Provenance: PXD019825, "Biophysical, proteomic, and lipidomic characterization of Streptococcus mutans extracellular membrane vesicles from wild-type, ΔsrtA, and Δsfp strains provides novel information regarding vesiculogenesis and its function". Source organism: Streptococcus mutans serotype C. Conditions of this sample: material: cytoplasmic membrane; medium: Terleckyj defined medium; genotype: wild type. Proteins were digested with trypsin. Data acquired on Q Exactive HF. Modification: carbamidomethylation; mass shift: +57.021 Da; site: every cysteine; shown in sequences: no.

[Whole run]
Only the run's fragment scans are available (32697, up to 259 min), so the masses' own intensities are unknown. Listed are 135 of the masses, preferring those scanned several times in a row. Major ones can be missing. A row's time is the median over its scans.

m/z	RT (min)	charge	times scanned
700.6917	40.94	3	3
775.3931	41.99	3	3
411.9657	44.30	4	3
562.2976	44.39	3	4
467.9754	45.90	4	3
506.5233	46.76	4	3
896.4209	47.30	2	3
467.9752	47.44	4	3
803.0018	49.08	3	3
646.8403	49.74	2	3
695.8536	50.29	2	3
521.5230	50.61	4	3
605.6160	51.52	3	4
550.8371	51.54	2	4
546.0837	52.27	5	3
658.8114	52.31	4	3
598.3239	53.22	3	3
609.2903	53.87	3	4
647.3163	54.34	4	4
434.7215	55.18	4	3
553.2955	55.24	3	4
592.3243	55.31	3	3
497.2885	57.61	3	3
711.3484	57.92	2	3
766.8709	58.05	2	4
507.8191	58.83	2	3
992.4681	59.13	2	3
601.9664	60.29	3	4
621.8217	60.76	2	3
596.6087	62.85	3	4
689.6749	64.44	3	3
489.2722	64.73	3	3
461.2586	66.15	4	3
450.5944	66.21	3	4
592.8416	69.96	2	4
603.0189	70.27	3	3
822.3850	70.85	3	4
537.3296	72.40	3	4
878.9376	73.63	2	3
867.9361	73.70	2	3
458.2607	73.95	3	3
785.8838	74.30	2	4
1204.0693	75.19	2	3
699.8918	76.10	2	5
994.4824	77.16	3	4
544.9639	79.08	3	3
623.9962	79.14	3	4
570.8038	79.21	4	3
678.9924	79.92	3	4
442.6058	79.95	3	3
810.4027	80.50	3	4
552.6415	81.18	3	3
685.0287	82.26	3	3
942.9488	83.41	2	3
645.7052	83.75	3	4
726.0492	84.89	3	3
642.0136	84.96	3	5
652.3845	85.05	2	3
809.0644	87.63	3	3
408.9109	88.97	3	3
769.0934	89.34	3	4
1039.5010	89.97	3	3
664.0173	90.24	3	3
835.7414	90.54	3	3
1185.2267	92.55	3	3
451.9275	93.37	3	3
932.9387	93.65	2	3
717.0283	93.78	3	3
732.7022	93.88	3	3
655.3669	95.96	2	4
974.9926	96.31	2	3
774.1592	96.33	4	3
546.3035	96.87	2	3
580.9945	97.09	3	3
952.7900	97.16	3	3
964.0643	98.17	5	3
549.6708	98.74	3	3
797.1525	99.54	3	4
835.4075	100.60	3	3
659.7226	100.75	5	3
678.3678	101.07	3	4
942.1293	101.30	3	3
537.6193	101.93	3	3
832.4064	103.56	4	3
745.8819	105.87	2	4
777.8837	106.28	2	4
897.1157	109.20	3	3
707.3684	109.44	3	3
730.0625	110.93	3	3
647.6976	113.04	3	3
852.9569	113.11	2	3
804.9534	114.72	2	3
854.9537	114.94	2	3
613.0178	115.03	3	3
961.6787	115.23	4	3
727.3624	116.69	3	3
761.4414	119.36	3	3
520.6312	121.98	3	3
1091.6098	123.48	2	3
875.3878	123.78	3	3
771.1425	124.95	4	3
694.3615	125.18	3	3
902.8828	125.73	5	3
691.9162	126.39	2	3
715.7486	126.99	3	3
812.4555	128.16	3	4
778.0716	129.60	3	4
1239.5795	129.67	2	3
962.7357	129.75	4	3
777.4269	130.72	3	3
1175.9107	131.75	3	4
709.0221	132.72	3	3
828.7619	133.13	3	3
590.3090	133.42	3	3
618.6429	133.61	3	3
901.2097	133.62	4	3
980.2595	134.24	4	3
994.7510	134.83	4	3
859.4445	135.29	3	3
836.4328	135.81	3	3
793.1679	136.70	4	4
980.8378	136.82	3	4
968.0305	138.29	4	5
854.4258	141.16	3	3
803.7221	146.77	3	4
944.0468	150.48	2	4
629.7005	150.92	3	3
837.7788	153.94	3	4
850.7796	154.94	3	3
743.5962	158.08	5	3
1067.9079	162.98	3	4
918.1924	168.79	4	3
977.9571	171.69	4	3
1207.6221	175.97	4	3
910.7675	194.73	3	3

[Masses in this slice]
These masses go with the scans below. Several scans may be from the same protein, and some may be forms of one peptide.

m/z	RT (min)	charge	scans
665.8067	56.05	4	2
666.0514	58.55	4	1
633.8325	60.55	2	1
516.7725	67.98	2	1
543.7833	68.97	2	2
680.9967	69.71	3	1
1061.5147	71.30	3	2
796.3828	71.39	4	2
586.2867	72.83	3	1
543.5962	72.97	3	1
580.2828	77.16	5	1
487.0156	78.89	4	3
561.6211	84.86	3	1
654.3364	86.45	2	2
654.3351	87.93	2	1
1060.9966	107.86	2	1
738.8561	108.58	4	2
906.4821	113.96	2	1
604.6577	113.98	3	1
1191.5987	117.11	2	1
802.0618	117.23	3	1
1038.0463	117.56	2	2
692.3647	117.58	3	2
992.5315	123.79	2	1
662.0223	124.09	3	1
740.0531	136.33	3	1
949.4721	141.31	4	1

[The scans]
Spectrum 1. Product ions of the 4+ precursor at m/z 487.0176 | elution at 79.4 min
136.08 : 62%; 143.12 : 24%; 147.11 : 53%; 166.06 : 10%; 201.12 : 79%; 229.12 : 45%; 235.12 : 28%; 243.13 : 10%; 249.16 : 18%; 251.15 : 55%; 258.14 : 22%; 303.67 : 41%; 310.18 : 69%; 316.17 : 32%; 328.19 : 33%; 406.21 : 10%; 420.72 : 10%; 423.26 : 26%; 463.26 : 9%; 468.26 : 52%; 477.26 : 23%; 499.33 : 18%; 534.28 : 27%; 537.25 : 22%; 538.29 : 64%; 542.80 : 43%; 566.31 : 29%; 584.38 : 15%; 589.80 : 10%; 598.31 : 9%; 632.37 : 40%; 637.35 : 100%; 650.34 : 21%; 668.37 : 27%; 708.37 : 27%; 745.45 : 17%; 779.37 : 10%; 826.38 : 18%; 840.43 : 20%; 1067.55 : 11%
Proposed sequence: LKQDAHFINQLVDLYK (confidence 99%)
Source protein: ATP-dependent helicase/deoxyribonuclease subunit B (rexB, Q8DT75)
Annotation: imm Y 136.08 | y1 147.11 | int(DL-CO) 201.12 | int(DL) 229.12 | y2 310.18 | int(LVD) 328.19 | b7 2+ 420.72 | y3 423.26 | b8-H2O 2+ 468.26 | b8 2+ 477.26 | b9 2+ 534.28 | y4 538.29 | b10-NH3 2+ 589.80 | b10 2+ 598.31 | y5 637.35 | b7 840.43 | b9 1067.55
Likely co-fragmented peptide: IHPFAIELMMQK (3+, m/z 486.59): b2 251.15 | y3 406.21 | y4 537.25 | b5 566.31 | y5 650.34 | y6 779.37

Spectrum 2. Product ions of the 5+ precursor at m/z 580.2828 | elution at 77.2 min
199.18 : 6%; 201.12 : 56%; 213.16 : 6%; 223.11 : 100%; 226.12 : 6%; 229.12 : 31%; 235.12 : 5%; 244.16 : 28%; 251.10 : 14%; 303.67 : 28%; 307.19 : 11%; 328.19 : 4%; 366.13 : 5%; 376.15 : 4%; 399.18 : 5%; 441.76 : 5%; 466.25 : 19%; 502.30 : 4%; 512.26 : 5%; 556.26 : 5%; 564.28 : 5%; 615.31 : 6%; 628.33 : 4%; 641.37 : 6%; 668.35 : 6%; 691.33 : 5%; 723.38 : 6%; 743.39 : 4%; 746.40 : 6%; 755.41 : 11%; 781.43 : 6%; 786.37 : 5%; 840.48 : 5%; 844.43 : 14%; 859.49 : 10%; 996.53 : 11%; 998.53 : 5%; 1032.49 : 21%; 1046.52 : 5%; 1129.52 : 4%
Proposed sequence: SYDLVEPHSNKFVFAMGMTQSHFPK (confidence 90%)
Source protein: a variant or close relative of ATP-dependent helicase/deoxyribonuclease subunit B (rexB, Q8DT75)
Annotation: int(DL-CO) 201.12 | int(LV) 213.16 | a2 223.11 | int(DL) 229.12 | int(PH) 235.12 | y2 244.16 | b2 251.10 | int(DLV) 328.19 | b3 366.13 | y5 615.31 | y12 2+ 691.33 | y6 743.39 | b7-H2O 786.37 | y7 844.43 | y9 1032.49

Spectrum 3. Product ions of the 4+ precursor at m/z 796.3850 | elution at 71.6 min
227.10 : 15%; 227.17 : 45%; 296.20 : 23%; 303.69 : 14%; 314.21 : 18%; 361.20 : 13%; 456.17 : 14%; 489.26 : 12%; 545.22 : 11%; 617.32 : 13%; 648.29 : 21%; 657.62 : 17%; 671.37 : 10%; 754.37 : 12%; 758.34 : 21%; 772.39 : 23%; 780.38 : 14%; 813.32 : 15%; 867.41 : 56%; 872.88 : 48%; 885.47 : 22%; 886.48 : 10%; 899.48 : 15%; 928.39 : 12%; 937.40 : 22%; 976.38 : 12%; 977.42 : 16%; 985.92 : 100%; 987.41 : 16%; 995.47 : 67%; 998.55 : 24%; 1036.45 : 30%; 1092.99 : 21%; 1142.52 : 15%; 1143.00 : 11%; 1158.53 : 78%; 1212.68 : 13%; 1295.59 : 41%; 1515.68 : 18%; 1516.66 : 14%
Proposed sequence: ILSVENDKVLTPEGGDGYHYQSYQQWR (confidence 99%)
Source protein: Levansucrase (ftf, P11701)
Annotation: int(PE) 227.10 | b2 227.17 | b3-H2O 296.20 | b3 314.21 | y2 361.20 | int(PEGGD) 456.17 | y3 489.26 | y4 617.32 | y9 2+ 648.29 | y16 3+ 657.62 | b7-NH3 754.37 | y11 2+ 758.34 | y5 780.38 | y6 867.41 | y14 2+ 872.88 | b8 899.48 | y15-H2O 2+ 928.39 | y15 2+ 937.40 | y16-NH3 2+ 977.42 | y16 2+ 985.92 | y7 995.47 | b9 998.55 | y17 2+ 1036.45 | y18 2+ 1092.99 | y19 2+ 1142.52 | y8 1158.53 | b11 1212.68 | y9 1295.59 | y11 1515.68

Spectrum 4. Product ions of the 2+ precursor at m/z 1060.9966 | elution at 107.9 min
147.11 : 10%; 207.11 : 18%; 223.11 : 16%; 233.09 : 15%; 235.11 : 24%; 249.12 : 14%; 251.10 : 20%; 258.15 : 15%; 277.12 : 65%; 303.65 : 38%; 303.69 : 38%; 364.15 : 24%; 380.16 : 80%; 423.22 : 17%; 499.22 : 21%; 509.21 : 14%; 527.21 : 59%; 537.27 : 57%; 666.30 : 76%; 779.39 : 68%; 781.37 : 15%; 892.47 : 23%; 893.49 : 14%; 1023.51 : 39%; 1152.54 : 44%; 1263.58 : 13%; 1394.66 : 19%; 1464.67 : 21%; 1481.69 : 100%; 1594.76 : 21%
Proposed sequence: YSFEISNQEMLLENFEK (confidence 99%)
Source protein: Glycine--tRNA ligase alpha subunit (glyQ, Q8CWY6)
Annotation: y1 147.11 | int(SF-CO) 207.11 | a2 223.11 | b2-H2O 233.09 | int(SF) 235.11 | int(FE-CO) 249.12 | b2 251.10 | y2-H2O 258.15 | int(FE) 277.12 | int(SFE) 364.15 | b3-H2O 380.16 | y3 423.22 | a4 499.22 | b4 527.21 | y4 537.27 | y5 666.30 | y6 779.39 | y7 892.47 | y8 1023.51 | y9 1152.54 | y10-NH3 1263.58 | y11 1394.66 | y12-NH3 1464.67 | y12 1481.69 | y13 1594.76

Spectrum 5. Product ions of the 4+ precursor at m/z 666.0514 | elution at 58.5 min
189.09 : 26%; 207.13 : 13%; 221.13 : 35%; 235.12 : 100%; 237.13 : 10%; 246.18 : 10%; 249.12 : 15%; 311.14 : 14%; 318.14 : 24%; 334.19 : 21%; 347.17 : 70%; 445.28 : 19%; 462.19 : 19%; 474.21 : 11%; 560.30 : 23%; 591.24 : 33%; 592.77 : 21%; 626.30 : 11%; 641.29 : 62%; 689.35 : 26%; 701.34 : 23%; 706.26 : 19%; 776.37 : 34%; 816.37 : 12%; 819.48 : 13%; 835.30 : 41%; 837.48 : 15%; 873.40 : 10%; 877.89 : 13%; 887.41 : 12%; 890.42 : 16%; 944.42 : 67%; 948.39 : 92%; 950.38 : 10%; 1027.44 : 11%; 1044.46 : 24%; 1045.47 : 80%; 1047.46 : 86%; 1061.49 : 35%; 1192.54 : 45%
Proposed sequence: STFTGADNIAMRDPHVIEDEN(deam)GDR (confidence 90%)
Source protein: Levansucrase (ftf, P11701)
Annotation: b2 189.09 | int(PH-CO) 207.13 | int(TF-CO) 221.13 | int(PH) 235.12 | int(HV) 237.13 | int(TF) 249.12 | b3-H2O 318.14 | int(PHV) 334.19 | y3 347.17 | y4 462.19 | int(AMRD) 474.21 | y5 591.24 | y10 2+ 592.77 | y11 2+ 641.29 | y6 706.26 | y7 835.30 | y15 2+ 877.89 | y8 948.39 | y9 1047.46

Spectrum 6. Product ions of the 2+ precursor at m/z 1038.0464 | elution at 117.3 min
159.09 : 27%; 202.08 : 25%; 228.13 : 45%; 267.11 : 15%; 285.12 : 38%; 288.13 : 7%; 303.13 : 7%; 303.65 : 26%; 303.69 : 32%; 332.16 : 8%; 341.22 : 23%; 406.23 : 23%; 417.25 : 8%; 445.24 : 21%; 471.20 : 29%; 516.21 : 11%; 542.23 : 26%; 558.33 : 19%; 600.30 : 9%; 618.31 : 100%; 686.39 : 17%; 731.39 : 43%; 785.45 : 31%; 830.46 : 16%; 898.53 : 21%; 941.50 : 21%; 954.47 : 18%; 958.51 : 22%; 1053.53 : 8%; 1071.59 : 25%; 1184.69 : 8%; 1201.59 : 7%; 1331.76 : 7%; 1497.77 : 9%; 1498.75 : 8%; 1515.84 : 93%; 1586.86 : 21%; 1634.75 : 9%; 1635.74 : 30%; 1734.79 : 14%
Proposed sequence: NSTWAPSFLIQVLPDGTTK (confidence 99%)
Source protein: Levansucrase (ftf, P11701)
Annotation: imm W 159.09 | b2 202.08 | int(QV) 228.13 | b3-H2O 285.12 | int(TW) 288.13 | b3 303.13 | int(PSF) 332.16 | int(IQV) 341.22 | y4 406.23 | int(PSFL) 445.24 | b4-H2O 471.20 | b5-H2O 542.23 | int(PSFLI) 558.33 | y6-H2O 600.30 | y6 618.31 | int(PSFLIQ) 686.39 | y7 731.39 | y8 830.46 | y9-NH3 941.50 | y9 958.51 | y10 1071.59 | y11 1184.69 | y12 1331.76 | y14 1515.84 | y15 1586.86

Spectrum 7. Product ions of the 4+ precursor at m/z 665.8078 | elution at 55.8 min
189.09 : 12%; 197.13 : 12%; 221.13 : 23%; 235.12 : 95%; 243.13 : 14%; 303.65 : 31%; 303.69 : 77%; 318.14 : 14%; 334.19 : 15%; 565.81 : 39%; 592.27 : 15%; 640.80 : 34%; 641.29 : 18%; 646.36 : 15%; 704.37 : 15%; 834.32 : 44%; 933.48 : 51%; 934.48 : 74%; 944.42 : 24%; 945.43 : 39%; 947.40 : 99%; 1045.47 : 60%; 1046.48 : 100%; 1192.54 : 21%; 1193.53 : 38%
Compared with scan 5, the neutral mass is about 0.97 Da lighter. Recurring here: scan 5's b2. Shifted by that mass, divided by the ion's charge: that scan's y7 to 834.32, y8 to 947.40, y9 to 1046.48, y10 2+ to 592.27, y11 2+ to 640.80.
Proposed sequence: STFTGADNIAMRDPHVIEDENGDR (confidence 90%)
Source protein: Levansucrase (ftf, P11701)
Annotation: b2 189.09 | b3-H2O 318.14 | int(PHV) 334.19 | y10 2+ 592.27 | y11 2+ 640.80 | y7 834.32 | y8 947.40 | y9 1046.48

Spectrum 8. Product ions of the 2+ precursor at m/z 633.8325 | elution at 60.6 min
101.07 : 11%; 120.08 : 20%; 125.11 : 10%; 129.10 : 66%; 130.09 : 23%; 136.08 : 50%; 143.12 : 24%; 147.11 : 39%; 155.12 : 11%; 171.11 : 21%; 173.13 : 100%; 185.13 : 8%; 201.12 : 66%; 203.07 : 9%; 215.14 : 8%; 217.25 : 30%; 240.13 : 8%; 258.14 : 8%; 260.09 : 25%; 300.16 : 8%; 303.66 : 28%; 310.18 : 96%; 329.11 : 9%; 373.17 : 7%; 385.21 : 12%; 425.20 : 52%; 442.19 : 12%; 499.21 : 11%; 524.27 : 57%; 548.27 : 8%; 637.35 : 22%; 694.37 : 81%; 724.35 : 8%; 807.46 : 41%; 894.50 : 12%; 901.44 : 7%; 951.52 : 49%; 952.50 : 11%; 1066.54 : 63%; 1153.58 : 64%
Proposed sequence: LSDGSLGIVDYK (confidence 99%)
Source protein: ATP-dependent helicase/deoxyribonuclease subunit B (rexB, Q8DT75)
Annotation: y1-H2O 129.10 | y1-NH3 130.09 | imm Y 136.08 | int(LG-CO) 143.12 | y1 147.11 | int(LG) 171.11 | a2 173.13 | b2 201.12 | int(SD) 203.07 | int(GSL-H2O) 240.13 | int(GSL) 258.14 | int(SDG) 260.09 | y2 310.18 | b4 373.17 | int(GIVD) 385.21 | y3 425.20 | b5-H2O 442.19 | y4 524.27 | y5 637.35 | y6 694.37 | y7 807.46 | y8 894.50 | y9 951.52 | y10 1066.54 | y11 1153.58

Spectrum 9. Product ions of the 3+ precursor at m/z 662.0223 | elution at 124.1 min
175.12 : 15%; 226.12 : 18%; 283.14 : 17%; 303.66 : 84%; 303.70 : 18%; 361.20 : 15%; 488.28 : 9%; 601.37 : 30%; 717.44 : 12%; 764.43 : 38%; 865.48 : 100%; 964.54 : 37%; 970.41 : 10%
Proposed sequence: FYNGLSPQLVTYIEALR (confidence 90%)
Source protein: ATP-dependent helicase/deoxyribonuclease subunit B (rexB, Q8DT75)
Annotation: y1 175.12 | int(PQ) 226.12 | a2 283.14 | y4 488.28 | y5 601.37 | y6 764.43 | y7 865.48 | y8 964.54

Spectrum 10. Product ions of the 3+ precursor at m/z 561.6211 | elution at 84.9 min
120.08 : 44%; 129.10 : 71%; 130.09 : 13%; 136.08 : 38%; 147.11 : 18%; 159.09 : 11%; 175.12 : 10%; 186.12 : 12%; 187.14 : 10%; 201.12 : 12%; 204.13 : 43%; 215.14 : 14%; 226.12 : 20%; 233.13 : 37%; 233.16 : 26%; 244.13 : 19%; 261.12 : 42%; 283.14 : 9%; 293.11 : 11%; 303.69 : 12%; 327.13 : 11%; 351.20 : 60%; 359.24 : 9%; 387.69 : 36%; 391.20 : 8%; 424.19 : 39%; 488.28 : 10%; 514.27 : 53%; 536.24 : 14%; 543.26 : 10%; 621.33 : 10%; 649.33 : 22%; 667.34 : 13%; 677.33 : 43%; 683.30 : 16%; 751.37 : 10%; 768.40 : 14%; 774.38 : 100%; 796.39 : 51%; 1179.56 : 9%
Proposed sequence: IFDKYEIPYYFGK (confidence 99%)
Source protein: ATP-dependent helicase/deoxyribonuclease subunit B (rexB, Q8DT75)
Annotation: imm F 120.08 | y1-H2O 129.10 | y1-NH3 130.09 | imm Y 136.08 | y1 147.11 | y2-H2O 186.12 | y2 204.13 | int(PY-CO) 233.13 | a2 233.16 | b4-NH3 2+ 244.13 | int(PY) 261.12 | int(YE) 293.11 | int(YY) 327.13 | y3 351.20 | y6 2+ 387.69 | int(FDK) 391.20 | int(PYY) 424.19 | y4 514.27 | b5-H2O 649.33 | b5 667.34 | y5 677.33 | y6 774.38 | b6 796.39 | y9 1179.56

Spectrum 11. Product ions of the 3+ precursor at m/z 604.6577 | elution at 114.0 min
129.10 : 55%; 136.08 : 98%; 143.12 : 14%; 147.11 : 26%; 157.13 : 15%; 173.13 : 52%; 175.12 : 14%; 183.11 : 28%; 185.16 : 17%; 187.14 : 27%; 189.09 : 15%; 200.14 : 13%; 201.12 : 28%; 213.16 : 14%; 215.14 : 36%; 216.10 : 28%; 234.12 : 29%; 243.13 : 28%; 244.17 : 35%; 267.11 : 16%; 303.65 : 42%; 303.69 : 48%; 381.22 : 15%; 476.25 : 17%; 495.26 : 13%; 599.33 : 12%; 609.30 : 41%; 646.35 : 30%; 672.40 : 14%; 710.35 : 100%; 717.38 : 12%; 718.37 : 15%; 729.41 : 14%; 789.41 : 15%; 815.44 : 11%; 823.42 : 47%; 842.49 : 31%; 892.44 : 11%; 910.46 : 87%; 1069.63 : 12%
Proposed sequence: LTNFLEAISLTNNFSK (confidence 99%)
Source protein: ATP-dependent helicase/deoxyribonuclease subunit B (rexB, Q8DT75)
Annotation: y1-H2O 129.10 | y1 147.11 | a2 187.14 | b2 215.14 | y3 381.22 | b4 476.25 | y4 495.26 | y5 609.30 | y6 710.35 | b6 718.37 | b7 789.41 | y7 823.42 | y8-H2O 892.44 | y8 910.46

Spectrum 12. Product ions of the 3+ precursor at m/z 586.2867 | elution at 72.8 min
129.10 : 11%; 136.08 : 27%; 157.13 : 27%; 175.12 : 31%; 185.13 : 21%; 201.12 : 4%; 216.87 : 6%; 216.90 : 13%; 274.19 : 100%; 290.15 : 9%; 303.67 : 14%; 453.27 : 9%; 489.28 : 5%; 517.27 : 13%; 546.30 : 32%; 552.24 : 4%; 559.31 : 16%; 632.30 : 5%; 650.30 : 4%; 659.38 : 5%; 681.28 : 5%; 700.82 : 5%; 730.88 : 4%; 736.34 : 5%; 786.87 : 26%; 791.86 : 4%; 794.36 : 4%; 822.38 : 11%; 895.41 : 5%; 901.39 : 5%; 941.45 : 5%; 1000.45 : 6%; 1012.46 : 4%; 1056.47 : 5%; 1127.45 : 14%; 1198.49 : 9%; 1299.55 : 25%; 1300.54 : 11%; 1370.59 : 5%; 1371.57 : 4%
Proposed sequence: LATATVNLGFDDQDVR with a sodium ion in place of a proton (+21.982 Da) (unlocalised) (confidence 90%)
Source protein: Levansucrase (ftf, P11701)
Annotation: a2 157.13 | y1 175.12 | b2 185.13 | int(TV) 201.12 | y2 274.19 | y4 517.27 | y5 632.30 | y11 2+ 650.30 | y12 2+ 700.82 | y13 2+ 736.34 | y14 2+ 786.87 | y15 2+ 822.38

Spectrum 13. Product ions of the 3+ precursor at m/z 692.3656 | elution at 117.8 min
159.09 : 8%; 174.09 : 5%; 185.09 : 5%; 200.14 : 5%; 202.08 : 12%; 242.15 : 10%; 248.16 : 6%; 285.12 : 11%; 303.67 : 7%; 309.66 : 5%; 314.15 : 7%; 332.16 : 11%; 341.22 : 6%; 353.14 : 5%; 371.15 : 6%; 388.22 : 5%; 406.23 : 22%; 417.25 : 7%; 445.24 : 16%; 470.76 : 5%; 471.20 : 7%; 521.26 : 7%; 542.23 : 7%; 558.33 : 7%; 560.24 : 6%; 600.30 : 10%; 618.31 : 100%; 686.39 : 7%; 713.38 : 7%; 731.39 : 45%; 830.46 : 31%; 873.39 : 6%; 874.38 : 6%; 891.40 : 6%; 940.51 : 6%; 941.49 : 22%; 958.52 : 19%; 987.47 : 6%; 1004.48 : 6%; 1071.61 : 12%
The same neutral mass as scan 6, at another charge. The peaks in common include scan 6's b2, y4, y6, y7, y8, y9 and y10.
Proposed sequence: NSTWAPSFLIQVLPDGTTK (confidence 99%)
Source protein: Levansucrase (ftf, P11701)
Annotation: imm W 159.09 | a2 174.09 | int(PS) 185.09 | b2 202.08 | int(IQ) 242.15 | y2 248.16 | b3-H2O 285.12 | y6 2+ 309.66 | int(PSF-H2O) 314.15 | int(PSF) 332.16 | int(IQV) 341.22 | int(PDGT) 371.15 | y4-H2O 388.22 | y4 406.23 | int(PSFL) 445.24 | y9-H2O 2+ 470.76 | b4-H2O 471.20 | y5 521.26 | b5-H2O 542.23 | int(PSFLI) 558.33 | b5 560.24 | y6-H2O 600.30 | y6 618.31 | int(PSFLIQ) 686.39 | y7-H2O 713.38 | y7 731.39 | y8 830.46 | b8-H2O 873.39 | b8-NH3 874.38 | b8 891.40 | y9-H2O 940.51 | y9-NH3 941.49 | y9 958.52 | b9 1004.48 | y10 1071.61

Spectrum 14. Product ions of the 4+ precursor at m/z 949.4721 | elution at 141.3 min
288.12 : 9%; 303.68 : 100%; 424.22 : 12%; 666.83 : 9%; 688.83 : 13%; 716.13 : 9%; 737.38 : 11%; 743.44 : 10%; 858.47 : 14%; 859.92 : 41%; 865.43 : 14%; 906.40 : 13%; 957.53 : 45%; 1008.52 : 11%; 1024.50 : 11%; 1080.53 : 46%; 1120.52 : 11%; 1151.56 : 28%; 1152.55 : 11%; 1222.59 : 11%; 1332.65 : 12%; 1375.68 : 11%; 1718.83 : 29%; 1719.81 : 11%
Proposed sequence: TGEVINWNGYQLVVAMMGIPNTNDNHIYLLYNK (confidence 60%)
Source protein: Levansucrase (ftf, P11701), if the peptide is right
Annotation: b3 288.12 | y3 424.22 | y14 2+ 859.92 | y20-NH3 2+ 1152.55 | b12 1375.68 | y14 1718.83

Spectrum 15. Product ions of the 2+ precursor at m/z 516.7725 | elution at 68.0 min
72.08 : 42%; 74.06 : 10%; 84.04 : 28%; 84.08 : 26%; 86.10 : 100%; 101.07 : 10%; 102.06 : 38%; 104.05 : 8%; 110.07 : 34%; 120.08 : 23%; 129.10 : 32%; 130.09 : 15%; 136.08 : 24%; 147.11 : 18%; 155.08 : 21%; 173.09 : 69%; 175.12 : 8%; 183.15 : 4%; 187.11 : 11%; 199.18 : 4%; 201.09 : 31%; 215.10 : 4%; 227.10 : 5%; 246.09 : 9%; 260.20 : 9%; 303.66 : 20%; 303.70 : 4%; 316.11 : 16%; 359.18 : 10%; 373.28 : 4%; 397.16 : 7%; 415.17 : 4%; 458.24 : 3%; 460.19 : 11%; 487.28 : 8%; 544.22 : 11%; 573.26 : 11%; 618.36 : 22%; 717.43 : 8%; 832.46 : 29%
Proposed sequence: AEDVMNLLK (confidence 99%)
Source protein: ATP-dependent helicase/deoxyribonuclease subunit B (rexB, Q8DT75)
Annotation: imm V 72.08 | imm E-H2O 84.04 | imm K-NH3 84.08 | imm L/I 86.10 | imm E 102.06 | imm M 104.05 | y1-H2O 129.10 | y1-NH3 130.09 | y1 147.11 | a2 173.09 | int(DV-CO) 187.11 | b2 201.09 | int(DV) 215.10 | int(MN) 246.09 | y2 260.20 | b3 316.11 | int(MNL) 359.18 | y3 373.28 | int(VMNL) 458.24 | int(DVMN) 460.19 | y5 618.36 | y6 717.43 | y7 832.46

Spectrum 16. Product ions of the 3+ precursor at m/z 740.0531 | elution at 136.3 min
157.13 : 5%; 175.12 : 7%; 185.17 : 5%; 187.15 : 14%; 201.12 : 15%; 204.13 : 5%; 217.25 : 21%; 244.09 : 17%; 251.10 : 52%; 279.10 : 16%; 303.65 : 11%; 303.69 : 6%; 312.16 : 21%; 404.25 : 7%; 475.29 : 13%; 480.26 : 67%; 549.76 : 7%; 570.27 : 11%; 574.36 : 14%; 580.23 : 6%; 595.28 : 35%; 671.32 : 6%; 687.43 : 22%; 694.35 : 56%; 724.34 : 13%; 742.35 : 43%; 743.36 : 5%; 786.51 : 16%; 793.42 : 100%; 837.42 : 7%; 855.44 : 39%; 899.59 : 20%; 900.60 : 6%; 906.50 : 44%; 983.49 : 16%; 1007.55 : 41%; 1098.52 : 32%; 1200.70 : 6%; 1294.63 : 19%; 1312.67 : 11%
Proposed sequence: FGHLDTALQDLTIVVDGFTR (confidence 99%)
Source protein: a variant or close relative of ATP-dependent helicase/deoxyribonuclease subunit B (rexB, Q8DT75)
Annotation: y1 175.12 | int(QD) 244.09 | y4 480.26 | b10 2+ 549.76 | b5 570.27 | y5 595.28 | b6 671.32 | y6 694.35 | b7-H2O 724.34 | b7 742.35 | y7 793.42 | b8-H2O 837.42 | b8 855.44 | y8 906.50 | b9 983.49 | y9 1007.55 | b10 1098.52 | b12-H2O 1294.63 | b12 1312.67
Likely co-fragmented peptide: DYSDVLVLVASIGK (2+, m/z 739.91): y2 204.13 | b2 279.10 | y4 404.25 | y5 475.29 | y6 574.36 | y8 786.51 | y9 899.59

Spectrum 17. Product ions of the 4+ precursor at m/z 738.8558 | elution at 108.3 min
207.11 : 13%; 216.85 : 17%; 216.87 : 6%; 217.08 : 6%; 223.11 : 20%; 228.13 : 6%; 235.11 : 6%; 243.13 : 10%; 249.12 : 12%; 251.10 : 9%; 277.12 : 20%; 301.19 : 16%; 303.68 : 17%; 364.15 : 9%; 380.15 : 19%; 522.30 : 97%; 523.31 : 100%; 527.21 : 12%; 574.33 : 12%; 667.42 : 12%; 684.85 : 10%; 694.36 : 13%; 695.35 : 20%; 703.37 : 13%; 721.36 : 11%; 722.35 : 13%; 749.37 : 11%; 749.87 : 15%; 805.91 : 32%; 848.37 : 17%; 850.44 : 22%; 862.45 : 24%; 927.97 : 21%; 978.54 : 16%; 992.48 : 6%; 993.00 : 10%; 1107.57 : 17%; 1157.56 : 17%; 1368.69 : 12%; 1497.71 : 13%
Against scan 4, the neutral mass is about 831.42 Da heavier. Recurring here: that scan's b2 and b4. Shifted by that mass: that scan's y1 to 978.54 (y8 here), y4 to 1368.69 (y11 here), y5 to 1497.71 (y12 here).
Proposed sequence: YSFEISNQEMLLENFEKFEAEAKR (confidence 99%)
Source protein: Glycine--tRNA ligase alpha subunit (glyQ, Q8CWY6)
Annotation: a2 223.11 | b2 251.10 | int(SFE) 364.15 | b4 527.21 | y5 574.33 | y11 2+ 684.85 | y6 703.37 | y12 2+ 749.37 | y12 2+ M+1 749.87 | y13 2+ 805.91 | y7 850.44 | y14 2+ 862.45 | y15 2+ 927.97 | y8 978.54 | y16 2+ 992.48 | y9 1107.57 | y11 1368.69 | y12 1497.71

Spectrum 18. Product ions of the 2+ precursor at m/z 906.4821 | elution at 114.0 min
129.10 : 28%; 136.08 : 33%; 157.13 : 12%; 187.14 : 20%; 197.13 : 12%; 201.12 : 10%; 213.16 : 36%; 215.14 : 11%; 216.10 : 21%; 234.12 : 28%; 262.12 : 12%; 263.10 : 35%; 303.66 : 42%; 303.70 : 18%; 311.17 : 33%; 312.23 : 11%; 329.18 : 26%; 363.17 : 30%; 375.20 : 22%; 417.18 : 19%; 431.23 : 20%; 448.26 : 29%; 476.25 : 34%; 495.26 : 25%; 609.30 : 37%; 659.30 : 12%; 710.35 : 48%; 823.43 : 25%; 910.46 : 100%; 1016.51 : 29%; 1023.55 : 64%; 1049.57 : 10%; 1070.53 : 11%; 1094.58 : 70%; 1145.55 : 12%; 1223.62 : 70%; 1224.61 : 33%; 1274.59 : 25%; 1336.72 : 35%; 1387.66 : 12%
Same neutral mass as scan 11, at another charge and at about the same time. The peaks in common include scan 11's b2, b4, y4, y5, y6, y7 and y8.
Proposed sequence: LTNFLEAISLTNNFSK (confidence 99%)
Source protein: ATP-dependent helicase/deoxyribonuclease subunit B (rexB, Q8DT75)
Annotation: y1-H2O 129.10 | a2 187.14 | b2-H2O 197.13 | int(IS) 201.12 | b2 215.14 | int(TN) 216.10 | int(NF-CO) 234.12 | int(NF) 262.12 | b3-H2O 311.17 | b3 329.18 | int(TNF) 363.17 | int(NFL) 375.20 | a4 448.26 | b4 476.25 | y4 495.26 | y5 609.30 | y6 710.35 | y7 823.43 | y8 910.46 | y9 1023.55 | y10 1094.58 | y11 1223.62 | y12 1336.72

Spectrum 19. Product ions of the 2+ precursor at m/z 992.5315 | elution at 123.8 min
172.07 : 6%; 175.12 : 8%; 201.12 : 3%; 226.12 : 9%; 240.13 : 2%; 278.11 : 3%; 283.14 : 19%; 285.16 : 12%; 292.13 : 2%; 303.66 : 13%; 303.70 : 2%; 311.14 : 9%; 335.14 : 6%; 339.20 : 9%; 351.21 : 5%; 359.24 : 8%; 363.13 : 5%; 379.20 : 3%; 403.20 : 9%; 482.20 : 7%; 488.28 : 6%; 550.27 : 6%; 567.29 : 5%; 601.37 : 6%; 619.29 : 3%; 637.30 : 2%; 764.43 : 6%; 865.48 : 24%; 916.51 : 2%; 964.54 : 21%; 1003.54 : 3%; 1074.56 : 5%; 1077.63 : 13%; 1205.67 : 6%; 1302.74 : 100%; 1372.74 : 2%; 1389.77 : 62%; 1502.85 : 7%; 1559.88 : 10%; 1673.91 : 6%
Same neutral mass as scan 9, in a different charge state and at about the same time. Shared peaks include that scan's y1, y4, y5, y6, y7 and y8.
Proposed sequence: FYNGLSPQLVTYIEALR (confidence 99%)
Source protein: ATP-dependent helicase/deoxyribonuclease subunit B (rexB, Q8DT75)
Annotation: int(NG) 172.07 | y1 175.12 | int(LS) 201.12 | int(PQ) 226.12 | int(YN) 278.11 | a2 283.14 | int(NGL) 285.16 | b2 311.14 | int(YNG) 335.14 | int(PQL) 339.20 | y3 359.24 | b4 482.20 | y4 488.28 | y5 601.37 | y6 764.43 | y7 865.48 | y8 964.54 | y9 1077.63 | y10 1205.67 | y11 1302.74 | y12-NH3 1372.74 | y12 1389.77 | y13 1502.85 | y14 1559.88 | y15 1673.91

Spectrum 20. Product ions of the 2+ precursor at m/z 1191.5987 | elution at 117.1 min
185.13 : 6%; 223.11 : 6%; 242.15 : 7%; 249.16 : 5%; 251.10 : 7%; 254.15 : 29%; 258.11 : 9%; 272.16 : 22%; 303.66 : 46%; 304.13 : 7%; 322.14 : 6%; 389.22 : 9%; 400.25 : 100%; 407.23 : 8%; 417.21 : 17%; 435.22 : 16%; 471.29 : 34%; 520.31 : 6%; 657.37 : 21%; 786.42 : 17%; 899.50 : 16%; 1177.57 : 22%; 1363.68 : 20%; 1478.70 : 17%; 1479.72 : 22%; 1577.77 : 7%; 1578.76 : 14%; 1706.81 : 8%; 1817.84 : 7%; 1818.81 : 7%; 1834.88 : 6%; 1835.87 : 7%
Proposed sequence: LASYIQEVDSVYDIEWAPGVK (confidence 99%)
Source protein: Glycine--tRNA ligase alpha subunit (glyQ, Q8CWY6)
Annotation: b2 185.13 | int(SY-CO) 223.11 | int(IQ) 242.15 | int(SY) 251.10 | b3-H2O 254.15 | int(QE) 258.11 | b3 272.16 | int(ASY-H2O) 304.13 | int(ASY) 322.14 | y4 400.25 | a4 407.23 | b4-H2O 417.21 | b4 435.22 | y5 471.29 | y6 657.37 | y7 786.42 | y8 899.50 | y10 1177.57 | y12 1363.68 | y13 1478.70 | y14 1577.77 | b14-H2O 1578.76 | y15 1706.81 | y16-NH3 1817.84 | y16 1834.88 | y16 M+1 1835.87

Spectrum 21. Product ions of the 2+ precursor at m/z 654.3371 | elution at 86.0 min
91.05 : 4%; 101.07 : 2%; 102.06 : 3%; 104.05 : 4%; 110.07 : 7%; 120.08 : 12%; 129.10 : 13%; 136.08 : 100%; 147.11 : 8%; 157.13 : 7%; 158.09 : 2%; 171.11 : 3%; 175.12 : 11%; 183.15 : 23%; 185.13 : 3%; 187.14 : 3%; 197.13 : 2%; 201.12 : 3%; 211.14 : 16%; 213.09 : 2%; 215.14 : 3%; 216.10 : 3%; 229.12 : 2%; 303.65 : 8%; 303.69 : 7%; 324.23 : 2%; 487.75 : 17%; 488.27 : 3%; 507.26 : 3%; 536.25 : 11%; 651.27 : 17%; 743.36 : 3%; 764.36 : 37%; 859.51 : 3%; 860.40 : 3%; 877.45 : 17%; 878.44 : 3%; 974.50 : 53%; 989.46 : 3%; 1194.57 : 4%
Proposed sequence: LGYPLLDEMTR (confidence 99%)
Source protein: Glycine--tRNA ligase alpha subunit (glyQ, Q8CWY6)
Annotation: imm E 102.06 | imm M 104.05 | imm Y 136.08 | y1-NH3 158.09 | b2 171.11 | y1 175.12 | int(PL-CO) 183.15 | int(LD-CO) 201.12 | int(PL) 211.14 | int(LD) 229.12 | int(PLL) 324.23 | y8 2+ 487.75 | y4 536.25 | y5 651.27 | y6 764.36 | y7-NH3 860.40 | y7 877.45 | y8 974.50 | y10 1194.57

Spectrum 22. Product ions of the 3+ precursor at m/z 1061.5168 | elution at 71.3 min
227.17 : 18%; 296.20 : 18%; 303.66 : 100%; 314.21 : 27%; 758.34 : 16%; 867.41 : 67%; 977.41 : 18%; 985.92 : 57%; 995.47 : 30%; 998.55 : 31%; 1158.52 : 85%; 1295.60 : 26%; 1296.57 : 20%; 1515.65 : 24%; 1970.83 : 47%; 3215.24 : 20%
The same neutral mass as scan 3, in a different charge state and at about the same time. Recurring here: that scan's b3, b9, y6, y7, y8, y9, y11 2+ and y16 2+.
Proposed sequence: ILSVENDKVLTPEGGDGYHYQSYQQWR (confidence 90%)
Source protein: Levansucrase (ftf, P11701)
Annotation: b2 227.17 | b3-H2O 296.20 | b3 314.21 | y11 2+ 758.34 | y6 867.41 | y16-NH3 2+ 977.41 | y16 2+ 985.92 | y7 995.47 | b9 998.55 | y8 1158.52 | y9 1295.60 | y16 1970.83

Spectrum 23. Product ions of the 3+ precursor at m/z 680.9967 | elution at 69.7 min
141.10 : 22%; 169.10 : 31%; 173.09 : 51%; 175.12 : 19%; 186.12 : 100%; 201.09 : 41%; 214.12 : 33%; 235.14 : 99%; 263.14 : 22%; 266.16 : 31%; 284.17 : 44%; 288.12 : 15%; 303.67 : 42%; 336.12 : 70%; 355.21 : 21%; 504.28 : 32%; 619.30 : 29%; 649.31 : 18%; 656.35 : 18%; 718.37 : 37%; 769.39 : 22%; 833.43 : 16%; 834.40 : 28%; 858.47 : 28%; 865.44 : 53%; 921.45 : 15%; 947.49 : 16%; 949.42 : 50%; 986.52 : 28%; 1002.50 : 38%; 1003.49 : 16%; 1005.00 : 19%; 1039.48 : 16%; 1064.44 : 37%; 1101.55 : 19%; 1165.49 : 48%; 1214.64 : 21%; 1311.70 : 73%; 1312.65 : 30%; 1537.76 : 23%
Proposed sequence: AESMSSHPLVHFVDSLER (confidence 99%)
Source protein: ATP-dependent helicase/deoxyribonuclease subunit B (rexB, Q8DT75)
Annotation: a2 173.09 | y1 175.12 | b2 201.09 | b3 288.12 | y4 504.28 | y5 619.30 | y11 2+ 656.35 | y6 718.37 | y7 865.44 | y8 1002.50 | b10 1039.48 | y9 1101.55 | y10 1214.64 | y11 1311.70
Likely co-fragmented peptide: VYYGDMFTDDGQYMAHK (3+, m/z 680.95): b2 263.14 | y2 284.17 | y3 355.21 | y5 649.31 | y8 949.42 | y9 1064.44 | y10 1165.49

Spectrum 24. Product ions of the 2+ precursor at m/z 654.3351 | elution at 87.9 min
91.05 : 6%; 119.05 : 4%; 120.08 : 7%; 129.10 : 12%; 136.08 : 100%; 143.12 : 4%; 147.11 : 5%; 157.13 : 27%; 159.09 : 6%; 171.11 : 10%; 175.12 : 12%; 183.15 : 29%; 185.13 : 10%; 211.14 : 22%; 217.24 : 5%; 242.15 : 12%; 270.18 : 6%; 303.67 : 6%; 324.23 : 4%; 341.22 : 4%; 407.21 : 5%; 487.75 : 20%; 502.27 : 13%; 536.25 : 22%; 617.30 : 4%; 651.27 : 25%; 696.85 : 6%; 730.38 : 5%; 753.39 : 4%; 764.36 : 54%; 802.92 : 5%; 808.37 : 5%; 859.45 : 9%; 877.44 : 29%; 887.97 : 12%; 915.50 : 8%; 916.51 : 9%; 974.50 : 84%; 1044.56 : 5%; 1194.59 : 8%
The same precursor as scan 21, but 2 min later. Shared peaks include that scan's y1, y4, y5, y6, y7, y8, y8 2+ and y10.
Proposed sequence: LGYPLLDEMTR (confidence 99%)
Source protein: Glycine--tRNA ligase alpha subunit (glyQ, Q8CWY6)
Annotation: imm Y 136.08 | a2 143.12 | b2 171.11 | y1 175.12 | int(PL-CO) 183.15 | int(PL) 211.14 | int(PLL) 324.23 | y3 407.21 | y8 2+ 487.75 | y4 536.25 | y5 651.27 | y6 764.36 | y7 877.44 | y8 974.50 | y10 1194.59
Likely co-fragmented peptide: IGAVEM(ox)LAPTLLTADLWK (3+, m/z 653.36): y1 147.11 | b3 242.15 | b4 341.22 | b6 617.30 | b7 730.38

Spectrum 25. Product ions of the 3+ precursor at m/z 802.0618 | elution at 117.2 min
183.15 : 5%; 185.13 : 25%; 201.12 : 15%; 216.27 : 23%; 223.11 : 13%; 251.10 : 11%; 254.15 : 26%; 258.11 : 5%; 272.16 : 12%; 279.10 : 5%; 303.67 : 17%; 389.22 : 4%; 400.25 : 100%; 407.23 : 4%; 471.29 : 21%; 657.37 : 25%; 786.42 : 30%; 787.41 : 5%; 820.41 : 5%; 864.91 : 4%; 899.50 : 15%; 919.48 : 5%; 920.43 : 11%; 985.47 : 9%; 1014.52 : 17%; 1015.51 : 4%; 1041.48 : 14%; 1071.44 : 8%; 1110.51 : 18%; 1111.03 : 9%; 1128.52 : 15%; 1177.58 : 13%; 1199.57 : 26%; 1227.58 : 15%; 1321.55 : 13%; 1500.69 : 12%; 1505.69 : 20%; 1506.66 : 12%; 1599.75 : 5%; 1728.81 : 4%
Against scan 20, this peptide measures about 21.98 Da heavier. Shared peaks include that scan's b2, b3, y4, y5, y6, y7, y8 and y10. Shifted by that mass: that scan's y13 to 1500.69, y14 to 1599.75, y15 to 1728.81.
Proposed sequence: LASYIQEVDSVYDIEWAPGVK and a sodium ion in place of a proton (+21.982 Da), position not fixed by the fragments (confidence 90%)
Source protein: Glycine--tRNA ligase alpha subunit (glyQ, Q8CWY6)
Annotation: b2 185.13 | int(SY-CO) 223.11 | int(SY) 251.10 | b3-H2O 254.15 | int(QE) 258.11 | b3 272.16 | int(YD) 279.10 | y4 400.25 | y5 471.29 | y6 657.37 | y7 786.42 | b7-H2O 787.41 | y15 2+ 864.91 | y8 899.50 | y16-NH3 2+ 920.43 | y17 2+ 985.47 | y9 1014.52 | b9 1041.48 | y19 2+ 1110.51 | b10 1128.52 | y10 1177.58 | b11 1227.58 | y13 1500.69 | b13 1505.69 | y14 1599.75 | y15 1728.81

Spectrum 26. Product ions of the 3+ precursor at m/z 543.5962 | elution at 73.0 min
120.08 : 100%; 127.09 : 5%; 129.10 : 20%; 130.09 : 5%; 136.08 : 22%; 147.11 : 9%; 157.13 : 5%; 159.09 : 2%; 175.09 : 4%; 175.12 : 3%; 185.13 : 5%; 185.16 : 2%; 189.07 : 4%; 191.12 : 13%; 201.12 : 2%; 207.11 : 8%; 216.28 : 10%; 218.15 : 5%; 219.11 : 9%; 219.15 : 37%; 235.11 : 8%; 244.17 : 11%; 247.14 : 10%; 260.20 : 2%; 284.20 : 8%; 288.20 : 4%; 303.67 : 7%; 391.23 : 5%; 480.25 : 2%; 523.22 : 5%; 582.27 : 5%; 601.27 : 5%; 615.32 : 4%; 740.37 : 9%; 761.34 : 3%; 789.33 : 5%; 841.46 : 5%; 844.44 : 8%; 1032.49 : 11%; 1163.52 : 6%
Proposed sequence: FVFAMGMTQSHFPK with an M+1 precursor (confidence 99%)
Source protein: a variant or close relative of ATP-dependent helicase/deoxyribonuclease subunit B (rexB, Q8DT75)
Annotation: imm F 120.08 | y1-H2O 129.10 | y1-NH3 130.09 | y1 147.11 | int(MG) 189.07 | int(FA-CO) 191.12 | int(FA) 219.11 | a2 219.15 | y2 244.17 | b2 247.14 | y3 391.23 | y10 2+ 582.27 | y5 615.32 | y7 844.44 | y9 1032.49 | y10 1163.52

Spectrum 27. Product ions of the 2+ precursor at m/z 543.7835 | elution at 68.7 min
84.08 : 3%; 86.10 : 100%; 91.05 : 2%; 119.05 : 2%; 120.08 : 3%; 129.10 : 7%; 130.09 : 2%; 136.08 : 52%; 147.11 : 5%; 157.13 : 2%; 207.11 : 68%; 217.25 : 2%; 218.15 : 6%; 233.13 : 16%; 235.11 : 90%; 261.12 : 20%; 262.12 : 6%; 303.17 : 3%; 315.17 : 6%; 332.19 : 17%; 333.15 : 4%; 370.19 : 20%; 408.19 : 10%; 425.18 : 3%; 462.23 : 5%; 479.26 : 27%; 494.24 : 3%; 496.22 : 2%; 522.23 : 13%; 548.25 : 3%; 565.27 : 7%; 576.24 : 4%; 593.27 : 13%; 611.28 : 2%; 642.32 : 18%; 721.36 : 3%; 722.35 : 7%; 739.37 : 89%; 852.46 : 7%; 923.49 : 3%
Proposed sequence: YAIPYFNAK (confidence 99%)
Source protein: Levansucrase (ftf, P11701)
Annotation: imm K-NH3 84.08 | imm L/I 86.10 | imm F 120.08 | y1-H2O 129.10 | y1-NH3 130.09 | imm Y 136.08 | y1 147.11 | a2 207.11 | y2 218.15 | int(PY-CO) 233.13 | b2 235.11 | int(PY) 261.12 | int(FN) 262.12 | y3-NH3 315.17 | y3 332.19 | int(FNA) 333.15 | y6 2+ 370.19 | int(PYF) 408.19 | int(YFN) 425.18 | y4-NH3 462.23 | y4 479.26 | int(YFNA) 496.22 | int(PYFN) 522.23 | int(PYFNA) 593.27 | y5 642.32 | y6-NH3 722.35 | y6 739.37 | y7 852.46 | y8 923.49

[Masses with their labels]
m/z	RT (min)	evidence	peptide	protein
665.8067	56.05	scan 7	STFTGADNIAMRDPHVIEDENGDR	ftf
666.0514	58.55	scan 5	STFTGADNIAMRDPHVIEDEN(deam)GDR	ftf
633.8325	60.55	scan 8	LSDGSLGIVDYK	rexB
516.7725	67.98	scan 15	AEDVMNLLK	rexB
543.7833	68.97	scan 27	YAIPYFNAK	ftf
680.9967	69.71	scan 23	AESMSSHPLVHFVDSLER	rexB
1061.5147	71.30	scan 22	ILSVENDKVLTPEGGDGYHYQSYQQWR	ftf
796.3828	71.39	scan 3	ILSVENDKVLTPEGGDGYHYQSYQQWR	ftf
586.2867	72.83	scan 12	LATATVNLGFDDQDVR, carrying a sodium ion in place of a proton (+21.982 Da) at an undetermined site	ftf
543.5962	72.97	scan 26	FVFAMGMTQSHFPK with an M+1 precursor	a variant or close relative of rexB
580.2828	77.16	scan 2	SYDLVEPHSNKFVFAMGMTQSHFPK	a variant or close relative of rexB
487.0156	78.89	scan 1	LKQDAHFINQLVDLYK	rexB
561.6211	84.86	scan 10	IFDKYEIPYYFGK	rexB
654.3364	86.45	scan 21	LGYPLLDEMTR	glyQ
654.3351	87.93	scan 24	LGYPLLDEMTR	glyQ
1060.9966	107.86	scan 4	YSFEISNQEMLLENFEK	glyQ
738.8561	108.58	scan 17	YSFEISNQEMLLENFEKFEAEAKR	glyQ
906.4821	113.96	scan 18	LTNFLEAISLTNNFSK	rexB
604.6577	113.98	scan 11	LTNFLEAISLTNNFSK	rexB
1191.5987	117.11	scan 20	LASYIQEVDSVYDIEWAPGVK	glyQ
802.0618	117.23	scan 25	LASYIQEVDSVYDIEWAPGVK plus a sodium ion in place of a proton (+21.982 Da), site not determined	glyQ
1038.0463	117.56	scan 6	NSTWAPSFLIQVLPDGTTK	ftf
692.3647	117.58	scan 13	NSTWAPSFLIQVLPDGTTK	ftf
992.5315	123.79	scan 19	FYNGLSPQLVTYIEALR	rexB
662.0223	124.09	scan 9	FYNGLSPQLVTYIEALR	rexB
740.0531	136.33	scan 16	FGHLDTALQDLTIVVDGFTR	a variant or close relative of rexB
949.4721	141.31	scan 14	TGEVINWNGYQLVVAMMGIPNTNDNHIYLLYNK (uncertain)	ftf, if the peptide is right

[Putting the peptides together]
- Scans 1, 2, 8, 9, 10, 11, 15, 16, 18, 19, 23 and 26: 10 peptides of ATP-dependent helicase/deoxyribonuclease subunit B (rexB, Q8DT75) or of its close relatives.
- Scans 3, 5, 6, 7, 12, 13, 22 and 27: 5 peptides of Levansucrase (ftf, P11701). These scans cover residues 213-221, 345-411 and 607-625 of its 795 residues. Scan 14 may belong here too.
- Scans 4, 17, 20, 21, 24 and 25: 4 peptides of Glycine--tRNA ligase alpha subunit (glyQ, Q8CWY6). These scans cover residues 168-188, 203-226 and 286-296 of its 305 residues.